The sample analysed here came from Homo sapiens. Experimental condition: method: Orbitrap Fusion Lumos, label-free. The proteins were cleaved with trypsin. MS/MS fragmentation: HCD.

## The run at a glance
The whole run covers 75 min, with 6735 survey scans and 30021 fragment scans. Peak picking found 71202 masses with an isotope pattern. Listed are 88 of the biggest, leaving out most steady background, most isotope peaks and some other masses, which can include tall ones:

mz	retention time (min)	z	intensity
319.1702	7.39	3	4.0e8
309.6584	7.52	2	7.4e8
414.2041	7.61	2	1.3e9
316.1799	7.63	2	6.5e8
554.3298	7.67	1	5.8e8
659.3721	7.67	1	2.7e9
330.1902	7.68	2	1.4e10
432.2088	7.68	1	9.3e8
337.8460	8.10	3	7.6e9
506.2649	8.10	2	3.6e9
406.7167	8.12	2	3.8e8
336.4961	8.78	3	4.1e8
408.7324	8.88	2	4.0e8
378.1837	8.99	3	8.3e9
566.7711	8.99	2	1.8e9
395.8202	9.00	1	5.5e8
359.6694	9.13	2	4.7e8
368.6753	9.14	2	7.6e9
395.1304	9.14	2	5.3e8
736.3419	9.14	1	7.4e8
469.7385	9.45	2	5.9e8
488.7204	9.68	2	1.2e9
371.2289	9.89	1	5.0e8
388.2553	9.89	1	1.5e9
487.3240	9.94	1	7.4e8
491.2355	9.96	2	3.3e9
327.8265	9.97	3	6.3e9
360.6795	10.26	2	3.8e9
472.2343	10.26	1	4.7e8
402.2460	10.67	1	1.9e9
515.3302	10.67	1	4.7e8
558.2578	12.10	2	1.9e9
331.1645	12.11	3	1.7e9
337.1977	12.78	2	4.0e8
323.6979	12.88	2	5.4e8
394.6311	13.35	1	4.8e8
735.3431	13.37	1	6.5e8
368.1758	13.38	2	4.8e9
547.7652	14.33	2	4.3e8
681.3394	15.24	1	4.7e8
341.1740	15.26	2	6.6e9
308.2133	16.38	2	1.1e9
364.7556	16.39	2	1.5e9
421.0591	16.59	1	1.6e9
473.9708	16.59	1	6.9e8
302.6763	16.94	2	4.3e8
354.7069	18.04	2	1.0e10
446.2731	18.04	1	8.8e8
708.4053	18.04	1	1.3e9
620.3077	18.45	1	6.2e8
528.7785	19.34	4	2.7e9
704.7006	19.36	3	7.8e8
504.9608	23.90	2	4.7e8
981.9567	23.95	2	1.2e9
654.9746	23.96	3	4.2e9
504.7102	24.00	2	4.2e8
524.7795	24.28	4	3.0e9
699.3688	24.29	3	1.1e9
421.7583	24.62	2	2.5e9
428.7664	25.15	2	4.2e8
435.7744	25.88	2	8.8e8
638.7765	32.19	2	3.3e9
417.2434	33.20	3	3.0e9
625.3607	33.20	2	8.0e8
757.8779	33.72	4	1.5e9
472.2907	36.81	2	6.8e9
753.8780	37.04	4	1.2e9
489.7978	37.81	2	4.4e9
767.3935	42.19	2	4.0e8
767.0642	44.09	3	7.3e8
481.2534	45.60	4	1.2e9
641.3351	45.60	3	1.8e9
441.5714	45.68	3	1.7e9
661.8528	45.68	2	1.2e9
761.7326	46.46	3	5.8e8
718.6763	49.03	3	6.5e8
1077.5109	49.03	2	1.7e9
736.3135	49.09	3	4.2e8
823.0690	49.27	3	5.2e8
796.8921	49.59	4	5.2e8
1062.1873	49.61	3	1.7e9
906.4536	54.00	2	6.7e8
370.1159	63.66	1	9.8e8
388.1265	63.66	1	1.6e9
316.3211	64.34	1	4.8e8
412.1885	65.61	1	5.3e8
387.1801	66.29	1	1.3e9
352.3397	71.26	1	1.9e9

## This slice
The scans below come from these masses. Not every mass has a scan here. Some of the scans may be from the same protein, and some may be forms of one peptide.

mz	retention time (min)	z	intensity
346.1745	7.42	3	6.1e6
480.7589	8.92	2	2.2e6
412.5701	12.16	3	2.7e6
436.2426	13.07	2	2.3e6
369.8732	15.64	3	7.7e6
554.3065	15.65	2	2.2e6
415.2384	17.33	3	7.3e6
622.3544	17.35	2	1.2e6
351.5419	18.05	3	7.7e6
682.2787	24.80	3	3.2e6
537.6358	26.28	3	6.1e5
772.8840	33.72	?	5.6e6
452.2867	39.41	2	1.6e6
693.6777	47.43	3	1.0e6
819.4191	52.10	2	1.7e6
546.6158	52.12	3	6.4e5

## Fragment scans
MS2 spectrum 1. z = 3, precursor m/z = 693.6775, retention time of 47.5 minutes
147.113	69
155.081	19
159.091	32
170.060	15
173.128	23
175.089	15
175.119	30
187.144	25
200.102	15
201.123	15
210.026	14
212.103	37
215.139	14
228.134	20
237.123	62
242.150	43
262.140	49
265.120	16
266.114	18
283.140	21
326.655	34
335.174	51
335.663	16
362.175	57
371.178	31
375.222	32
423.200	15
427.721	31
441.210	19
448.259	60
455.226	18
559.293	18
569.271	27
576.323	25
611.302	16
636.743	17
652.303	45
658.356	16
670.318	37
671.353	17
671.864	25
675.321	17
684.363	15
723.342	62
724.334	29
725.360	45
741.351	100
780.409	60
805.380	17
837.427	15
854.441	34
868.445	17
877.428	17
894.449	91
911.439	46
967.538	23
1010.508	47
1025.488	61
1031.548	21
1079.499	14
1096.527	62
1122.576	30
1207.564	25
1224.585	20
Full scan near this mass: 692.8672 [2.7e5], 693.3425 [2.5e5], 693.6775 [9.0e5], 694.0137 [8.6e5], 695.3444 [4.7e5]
Explained peaks: 147.113 = y1+ +K; 335.174 = y3+ +MG; 448.259 = y4+ +L; 854.441 = y8+; 427.721 = y8++; 265.120 = b2+ +YT; 894.449 = b7+; 837.427 = y8-NH3+; 877.428 = b7-NH3+; 237.123 = a2+
Candidates:
- YTTMRQLGDGTYGSVLMGK at M+1: 0.70
Protein: Serine/threonine-protein kinase MAK (MAK, P20794), if the peptide is right

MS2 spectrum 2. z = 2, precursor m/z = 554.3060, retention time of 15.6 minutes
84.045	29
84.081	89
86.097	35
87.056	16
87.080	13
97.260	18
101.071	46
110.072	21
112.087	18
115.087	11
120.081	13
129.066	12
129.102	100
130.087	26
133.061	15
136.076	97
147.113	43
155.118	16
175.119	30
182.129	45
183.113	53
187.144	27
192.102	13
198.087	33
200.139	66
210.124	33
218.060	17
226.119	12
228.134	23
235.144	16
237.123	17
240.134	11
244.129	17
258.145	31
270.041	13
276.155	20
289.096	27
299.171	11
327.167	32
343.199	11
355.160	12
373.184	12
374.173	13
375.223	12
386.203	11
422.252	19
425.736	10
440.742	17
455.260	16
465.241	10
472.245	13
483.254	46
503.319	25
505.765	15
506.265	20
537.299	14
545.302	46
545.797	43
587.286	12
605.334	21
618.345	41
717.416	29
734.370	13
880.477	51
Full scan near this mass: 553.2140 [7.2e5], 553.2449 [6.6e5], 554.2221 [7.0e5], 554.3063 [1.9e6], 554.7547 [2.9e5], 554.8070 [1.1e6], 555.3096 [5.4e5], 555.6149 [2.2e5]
Explained peaks: 147.113 = y1+ +K; 276.155 = y2+ +E; 375.223 = y3+ +V; 503.319 = y4+ +K; 618.345 = y5+ +D; 717.416 = y6+ +V; 880.477 = y7+ +Y; 440.742 = y7++; 228.134 = b2+ +QV; 129.102 = y1-H2O+; 130.087 = y1-NH3+; 258.145 = y2-H2O+; 210.124 = b2-H2O+; 373.184 = b3-H2O+; 374.173 = b3-NH3+; 587.286 = b5-H2O+; 472.245 = b8-H2O++; 101.071 = a1+; 200.139 = a2+; 545.302 = parent-H2O++; 545.797 = parent-NH3++; 244.129 = internal DK; 343.199 = internal VDK; 84.045 = E-H2O immonium; 84.081 = K-NH3 immonium; 136.076 = Y immonium
Candidates:
- QVYVDKVEK: 0.99
Protein: Angiomotin (AMOT, Q4VCS5)

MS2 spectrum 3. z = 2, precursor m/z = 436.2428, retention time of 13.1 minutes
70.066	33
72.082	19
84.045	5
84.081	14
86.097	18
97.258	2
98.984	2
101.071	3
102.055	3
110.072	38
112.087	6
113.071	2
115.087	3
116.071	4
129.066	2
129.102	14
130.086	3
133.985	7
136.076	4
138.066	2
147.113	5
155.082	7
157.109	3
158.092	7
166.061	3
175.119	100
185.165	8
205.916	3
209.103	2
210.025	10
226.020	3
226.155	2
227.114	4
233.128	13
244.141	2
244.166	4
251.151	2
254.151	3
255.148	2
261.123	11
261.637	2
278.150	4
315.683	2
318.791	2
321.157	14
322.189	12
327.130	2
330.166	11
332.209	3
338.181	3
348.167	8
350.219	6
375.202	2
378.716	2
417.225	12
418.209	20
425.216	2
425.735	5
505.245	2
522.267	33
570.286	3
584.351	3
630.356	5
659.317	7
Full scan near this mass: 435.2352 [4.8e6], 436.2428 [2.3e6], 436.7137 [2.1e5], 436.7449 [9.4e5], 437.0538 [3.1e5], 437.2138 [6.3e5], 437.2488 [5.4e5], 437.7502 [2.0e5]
Explained peaks: 175.119 = y1+ +R; 425.216 = y3+ +YS; 522.267 = y4+ +P; 261.637 = y4++; 330.166 = y5++ +H; 350.219 = b3+ +VIH; 157.109 = y1-H2O+; 158.092 = y1-NH3+; 244.141 = y2-H2O+; 505.245 = y4-NH3+; 332.209 = b3-H2O+; 185.165 = a2+; 233.128 = internal PY-CO; 251.151 = internal IH; 261.123 = internal PY; 70.066 = P immonium; 72.082 = V immonium; 86.097 = L/I immonium; 110.072 = H immonium; 112.087 = R-NH3 immonium; 136.076 = Y immonium
Candidates:
- VIHPYSR: 0.85
Protein: Translation machinery-associated protein 16 (TMA16, Q96EY4)

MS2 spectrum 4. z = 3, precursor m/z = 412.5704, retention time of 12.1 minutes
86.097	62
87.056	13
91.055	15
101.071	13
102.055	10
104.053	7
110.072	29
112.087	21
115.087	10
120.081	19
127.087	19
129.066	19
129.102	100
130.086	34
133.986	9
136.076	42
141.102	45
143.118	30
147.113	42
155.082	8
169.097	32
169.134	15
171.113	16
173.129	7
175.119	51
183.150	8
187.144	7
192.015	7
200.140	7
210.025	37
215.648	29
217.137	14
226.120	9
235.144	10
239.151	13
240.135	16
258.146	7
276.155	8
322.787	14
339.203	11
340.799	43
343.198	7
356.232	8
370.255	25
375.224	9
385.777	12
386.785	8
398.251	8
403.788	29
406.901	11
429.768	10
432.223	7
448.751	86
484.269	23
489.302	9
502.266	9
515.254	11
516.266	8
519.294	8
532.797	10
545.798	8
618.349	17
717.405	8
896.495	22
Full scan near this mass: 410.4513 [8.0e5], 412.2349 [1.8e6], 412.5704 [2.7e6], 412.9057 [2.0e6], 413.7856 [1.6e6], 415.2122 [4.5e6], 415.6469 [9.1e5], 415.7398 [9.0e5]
Compared with scan 2, this peptide measures about 128.09 Da heavier. Recurring here: that scan's y1+, y2+, y3+ and y6+. Shifted by that mass: scan 2's b2+ to 356.232 (b3+ here).
Explained peaks: 147.113 = y1+ +K; 276.155 = y2+ +E; 375.224 = y3+ +V; 717.405 = y6+ +VDK; 356.232 = b3+ +KQV; 519.294 = b4+ +Y; 129.102 = y1-H2O+; 130.086 = y1-NH3+; 258.146 = y2-H2O+; 432.223 = y7-NH3++; 545.798 = y9-NH3++; 239.151 = b2-H2O+; 240.135 = b2-NH3+; 120.081 = b2-H2O++; 339.203 = b3-NH3+; 502.266 = b4-NH3+; 406.901 = parent-NH3+++; 618.349 = parent++; 343.198 = internal VDK; 101.071 = Q immonium; 102.055 = E immonium; 136.076 = Y immonium
Candidates:
- KQVYVDKVEK: 0.99
Protein: Angiomotin (AMOT, Q4VCS5)

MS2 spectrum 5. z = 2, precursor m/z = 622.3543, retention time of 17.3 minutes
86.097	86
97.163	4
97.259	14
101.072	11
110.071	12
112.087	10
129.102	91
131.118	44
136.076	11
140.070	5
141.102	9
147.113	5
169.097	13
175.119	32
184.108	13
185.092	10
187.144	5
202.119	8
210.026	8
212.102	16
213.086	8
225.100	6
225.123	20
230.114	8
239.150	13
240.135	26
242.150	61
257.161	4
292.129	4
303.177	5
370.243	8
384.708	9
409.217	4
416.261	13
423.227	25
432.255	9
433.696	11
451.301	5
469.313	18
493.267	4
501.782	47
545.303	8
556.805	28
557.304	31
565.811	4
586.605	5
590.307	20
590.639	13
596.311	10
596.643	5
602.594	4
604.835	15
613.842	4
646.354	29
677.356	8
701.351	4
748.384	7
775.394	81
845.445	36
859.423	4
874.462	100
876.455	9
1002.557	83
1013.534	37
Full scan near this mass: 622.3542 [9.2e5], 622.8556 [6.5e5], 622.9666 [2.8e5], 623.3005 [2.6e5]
Explained peaks: 175.119 = y1+ +R; 303.177 = y2+ +Q; 416.261 = y3+ +I; 545.303 = y4+ +E; 646.354 = y5+ +T; 775.394 = y6+ +E; 874.462 = y7+ +V; 1002.557 = y8+ +K; 501.782 = y8++; 565.811 = y9++ +Q; 242.150 = b2+ +LQ; 370.243 = b3+ +K; 469.313 = b4+ +V; 493.267 = y8-NH3++; 556.805 = y9-H2O++; 557.304 = y9-NH3++; 225.123 = b2-NH3+; 451.301 = b4-H2O+; 613.842 = parent-NH3++; 257.161 = internal QK; 86.097 = L/I immonium; 101.072 = Q immonium; 112.087 = R-NH3 immonium
Candidates:
- LQKVETEIQR: 0.99
Protein: Angiomotin (AMOT, Q4VCS5)

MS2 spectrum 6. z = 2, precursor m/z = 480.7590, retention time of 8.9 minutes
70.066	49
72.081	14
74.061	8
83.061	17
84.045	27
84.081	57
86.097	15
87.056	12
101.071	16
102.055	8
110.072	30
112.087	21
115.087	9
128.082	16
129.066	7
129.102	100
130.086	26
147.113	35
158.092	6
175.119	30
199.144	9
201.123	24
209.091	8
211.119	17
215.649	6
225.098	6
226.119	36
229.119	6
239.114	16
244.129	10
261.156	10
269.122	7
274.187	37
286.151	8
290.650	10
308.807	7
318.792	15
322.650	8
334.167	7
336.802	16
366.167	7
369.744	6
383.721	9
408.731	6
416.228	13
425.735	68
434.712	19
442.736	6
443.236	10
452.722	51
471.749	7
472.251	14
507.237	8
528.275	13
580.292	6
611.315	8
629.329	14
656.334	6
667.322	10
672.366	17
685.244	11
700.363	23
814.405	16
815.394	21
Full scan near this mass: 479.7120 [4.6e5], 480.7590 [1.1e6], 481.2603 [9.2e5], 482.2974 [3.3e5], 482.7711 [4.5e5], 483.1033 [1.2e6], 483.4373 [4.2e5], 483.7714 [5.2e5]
Explained peaks: 147.113 = y1+ +K; 261.156 = y2+ +N; 286.151 = b2+ +ER; 528.275 = b4+ +LE; 629.329 = b5+ +T; 700.363 = b6+ +A; 814.405 = b7+ +N; 129.102 = y1-H2O+; 130.086 = y1-NH3+; 244.129 = y2-NH3+; 269.122 = b2-NH3+; 611.315 = b5-H2O+; 102.055 = a1+; 672.366 = a6+; 471.749 = parent-H2O++; 74.061 = T immonium; 84.045 = E-H2O immonium; 84.081 = K-NH3 immonium; 86.097 = L/I immonium; 87.056 = N immonium; 112.087 = R-NH3 immonium
Candidates:
- ERLETANK: 0.98
Protein: Angiomotin (AMOT, Q4VCS5)

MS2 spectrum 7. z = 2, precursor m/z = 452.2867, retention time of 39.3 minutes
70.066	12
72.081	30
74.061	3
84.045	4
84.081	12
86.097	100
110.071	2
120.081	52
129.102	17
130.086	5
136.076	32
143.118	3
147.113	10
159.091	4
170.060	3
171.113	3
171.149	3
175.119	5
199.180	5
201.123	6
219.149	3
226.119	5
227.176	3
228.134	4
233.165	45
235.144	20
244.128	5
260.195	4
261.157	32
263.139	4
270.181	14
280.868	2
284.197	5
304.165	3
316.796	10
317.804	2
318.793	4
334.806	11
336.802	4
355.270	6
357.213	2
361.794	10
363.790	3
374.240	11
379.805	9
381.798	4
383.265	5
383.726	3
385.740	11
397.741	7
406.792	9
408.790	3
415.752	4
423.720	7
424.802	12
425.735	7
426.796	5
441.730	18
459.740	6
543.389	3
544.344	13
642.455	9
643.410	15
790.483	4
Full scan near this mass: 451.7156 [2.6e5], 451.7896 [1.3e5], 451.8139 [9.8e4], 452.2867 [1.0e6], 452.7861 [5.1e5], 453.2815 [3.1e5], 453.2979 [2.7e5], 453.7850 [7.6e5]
Explained peaks: 175.119 = y1+ +R; 304.165 = y2+ +E; 643.410 = y5+ +ILL; 790.483 = y6+ +F; 261.157 = b2+ +LF; 374.240 = b3+ +I; 233.165 = a2+; 84.045 = E-H2O immonium; 86.097 = L/I immonium; 120.081 = F immonium
Candidates:
- LFILLER: 0.90
Protein: R-spondin-1 (RSPO1, Q2MKA7)

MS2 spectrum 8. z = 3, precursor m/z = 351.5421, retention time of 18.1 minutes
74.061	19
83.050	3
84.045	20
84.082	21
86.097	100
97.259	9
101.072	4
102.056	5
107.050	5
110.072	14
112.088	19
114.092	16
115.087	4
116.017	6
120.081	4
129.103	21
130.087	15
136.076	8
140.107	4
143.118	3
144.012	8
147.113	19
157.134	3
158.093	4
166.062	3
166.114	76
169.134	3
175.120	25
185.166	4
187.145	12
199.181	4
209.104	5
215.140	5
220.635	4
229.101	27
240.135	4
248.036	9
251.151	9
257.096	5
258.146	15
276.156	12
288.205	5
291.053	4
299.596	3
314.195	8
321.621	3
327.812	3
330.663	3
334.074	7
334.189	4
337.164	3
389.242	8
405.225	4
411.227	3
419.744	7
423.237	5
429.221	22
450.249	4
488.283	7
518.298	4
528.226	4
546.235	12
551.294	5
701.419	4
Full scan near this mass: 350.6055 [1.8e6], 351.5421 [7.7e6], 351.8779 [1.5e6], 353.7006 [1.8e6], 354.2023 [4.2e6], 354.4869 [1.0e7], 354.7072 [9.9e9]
Explained peaks: 147.113 = y1+ +K; 74.061 = y1++; 276.156 = y2+ +E; 389.242 = y3+ +I; 701.419 = y6+ +AQI; 419.744 = y7++ +H; 215.140 = b2+ +TL; 423.237 = b4+ +HA; 551.294 = b5+ +Q; 129.103 = y1-H2O+; 130.087 = y1-NH3+; 258.146 = y2-H2O+; 411.227 = y7-NH3++; 334.189 = b3-H2O+; 405.225 = b4-H2O+; 187.145 = a2+; 337.164 = internal HAQ; 450.249 = internal LHAQ; 84.045 = E-H2O immonium; 84.082 = K-NH3 immonium; 86.097 = L/I immonium; 101.072 = Q immonium; 102.056 = E immonium; 110.072 = H immonium
Candidates:
- TLHAQIIEK: 0.99
Protein: Angiomotin (AMOT, Q4VCS5)

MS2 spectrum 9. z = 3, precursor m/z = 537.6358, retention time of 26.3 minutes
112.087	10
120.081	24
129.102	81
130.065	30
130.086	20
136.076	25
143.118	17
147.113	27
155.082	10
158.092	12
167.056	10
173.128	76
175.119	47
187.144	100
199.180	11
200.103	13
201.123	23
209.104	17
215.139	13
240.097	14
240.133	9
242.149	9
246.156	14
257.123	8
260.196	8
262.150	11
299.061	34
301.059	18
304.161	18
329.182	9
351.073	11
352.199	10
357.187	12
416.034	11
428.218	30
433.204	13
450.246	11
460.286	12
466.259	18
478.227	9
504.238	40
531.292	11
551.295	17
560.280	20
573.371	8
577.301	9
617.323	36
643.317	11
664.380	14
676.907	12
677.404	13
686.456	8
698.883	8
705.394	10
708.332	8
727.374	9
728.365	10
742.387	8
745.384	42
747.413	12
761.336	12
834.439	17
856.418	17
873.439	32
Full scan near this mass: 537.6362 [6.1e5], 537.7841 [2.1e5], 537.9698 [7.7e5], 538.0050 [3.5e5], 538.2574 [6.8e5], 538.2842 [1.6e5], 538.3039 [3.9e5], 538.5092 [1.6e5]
Relative to scan 8, this peptide measures about 558.28 Da heavier. Recurring here: that scan's b2+, b5+ and y1+. Moved by the same mass, divided by the ion's charge: scan 8's y2+ to 834.439 (y7+ here), y7++ to 698.883 (y12++ here).
Explained peaks: 147.113 = y1+ +K; 260.196 = y2+ +I; 577.301 = y5+ +DAM; 705.394 = y6+ +K; 834.439 = y7+ +E; 698.883 = y12++; 466.259 = y12+++; 215.139 = b2+ +TL; 352.199 = b3+ +H; 551.295 = b5+ +AQ; 664.380 = b6+ +I; 129.102 = y1-H2O+; 130.086 = y1-NH3+; 560.280 = y5-NH3+; 187.144 = a2+; 450.246 = internal LHAQ
Candidates:
- TLHAQIIEKDAMIK: 0.99
Protein: Angiomotin (AMOT, Q4VCS5)

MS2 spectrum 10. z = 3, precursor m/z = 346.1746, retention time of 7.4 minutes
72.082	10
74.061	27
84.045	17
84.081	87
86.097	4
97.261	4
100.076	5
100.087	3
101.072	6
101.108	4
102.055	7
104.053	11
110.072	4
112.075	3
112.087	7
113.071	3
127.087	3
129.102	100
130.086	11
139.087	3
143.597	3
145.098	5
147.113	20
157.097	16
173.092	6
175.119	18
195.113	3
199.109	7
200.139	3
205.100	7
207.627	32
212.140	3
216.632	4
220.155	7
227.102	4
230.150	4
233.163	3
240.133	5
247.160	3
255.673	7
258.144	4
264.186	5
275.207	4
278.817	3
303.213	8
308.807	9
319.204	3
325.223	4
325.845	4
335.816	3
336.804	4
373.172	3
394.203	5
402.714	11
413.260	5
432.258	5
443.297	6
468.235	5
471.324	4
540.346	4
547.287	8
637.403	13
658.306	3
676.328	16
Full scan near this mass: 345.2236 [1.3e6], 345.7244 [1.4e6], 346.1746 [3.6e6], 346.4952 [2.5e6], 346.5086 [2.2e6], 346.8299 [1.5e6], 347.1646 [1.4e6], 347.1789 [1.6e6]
Explained peaks: 175.119 = y1+ +R; 303.213 = y2+ +K; 432.258 = y3+ +E; 216.632 = y3++; 547.287 = y4+ +D; 676.328 = y5+ +E; 402.714 = y6++ +K; 468.235 = y7++ +M; 143.597 = y2-NH3++; 207.627 = y3-H2O++; 394.203 = y6-NH3++; 74.061 = a1+; 205.100 = a2+; 373.172 = internal KED; 84.045 = E-H2O immonium; 84.081 = K-NH3 immonium; 101.108 = K immonium; 102.055 = E immonium; 104.053 = M immonium; 112.087 = R-NH3 immonium
Candidates:
- TMKEDEKR: 0.99
Protein: Apoptosis-inducing factor 1, mitochondrial (AIFM1, O95831)

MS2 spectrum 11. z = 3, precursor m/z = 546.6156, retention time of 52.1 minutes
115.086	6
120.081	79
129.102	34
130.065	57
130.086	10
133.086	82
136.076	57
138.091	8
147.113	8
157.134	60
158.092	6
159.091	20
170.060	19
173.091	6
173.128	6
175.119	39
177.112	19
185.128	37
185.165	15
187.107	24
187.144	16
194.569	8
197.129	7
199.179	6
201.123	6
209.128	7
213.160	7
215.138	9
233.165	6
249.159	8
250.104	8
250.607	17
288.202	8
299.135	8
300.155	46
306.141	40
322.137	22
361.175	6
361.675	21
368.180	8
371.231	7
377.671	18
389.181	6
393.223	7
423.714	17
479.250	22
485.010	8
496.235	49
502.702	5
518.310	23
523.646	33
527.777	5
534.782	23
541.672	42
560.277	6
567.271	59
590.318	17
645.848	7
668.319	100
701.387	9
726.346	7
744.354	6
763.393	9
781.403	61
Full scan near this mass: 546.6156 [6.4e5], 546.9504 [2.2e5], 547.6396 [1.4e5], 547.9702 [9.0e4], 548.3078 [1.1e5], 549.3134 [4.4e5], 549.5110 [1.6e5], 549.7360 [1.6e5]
Explained peaks: 175.119 = y1+ +R; 393.223 = y3+ +FA; 496.235 = y4+ +C; 567.271 = y5+ +A; 668.319 = y6+ +T; 781.403 = y7+ +L; 185.128 = b2+ +AL; 300.155 = b3+ +D; 744.354 = b9+; 158.092 = y1-NH3+; 763.393 = y7-H2O+; 726.346 = b9-H2O+; 157.134 = a2+; 173.091 = internal TA; 187.144 = internal LT-CO; 197.129 = internal LT-H2O; 215.138 = internal LT; 371.231 = internal SGIL; 120.081 = F immonium
Candidates:
- ALDVGSGSGILTACFAR: 0.99
Protein: Protein-L-isoaspartate(D-aspartate) O-methyltransferase (PCMT1, P22061)

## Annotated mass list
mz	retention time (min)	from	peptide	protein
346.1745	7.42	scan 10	TMKEDEKR	AIFM1
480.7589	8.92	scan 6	ERLETANK	AMOT
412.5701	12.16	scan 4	KQVYVDKVEK	AMOT
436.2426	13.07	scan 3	VIHPYSR	TMA16
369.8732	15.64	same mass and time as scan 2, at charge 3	QVYVDKVEK	AMOT
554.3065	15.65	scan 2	QVYVDKVEK	AMOT
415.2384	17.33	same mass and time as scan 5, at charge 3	LQKVETEIQR	AMOT
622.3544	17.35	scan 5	LQKVETEIQR	AMOT
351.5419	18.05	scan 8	TLHAQIIEK	AMOT
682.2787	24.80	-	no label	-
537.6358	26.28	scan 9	TLHAQIIEKDAMIK	AMOT
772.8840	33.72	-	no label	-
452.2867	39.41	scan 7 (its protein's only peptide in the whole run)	LFILLER	RSPO1 (rests on one peptide)
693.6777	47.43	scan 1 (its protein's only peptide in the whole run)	YTTMRQLGDGTYGSVLMGK at M+1 (uncertain)	MAK, if the peptide is right (rests on one peptide)
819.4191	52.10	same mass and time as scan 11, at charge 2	ALDVGSGSGILTACFAR	PCMT1
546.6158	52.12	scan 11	ALDVGSGSGILTACFAR	PCMT1

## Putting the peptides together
- Scans 2, 4, 5, 6, 8 and 9: 6 peptides of Angiomotin (AMOT, Q4VCS5). These scans cover residues 462-471, 513-520, 596-605 and 750-763 of its 1084 residues.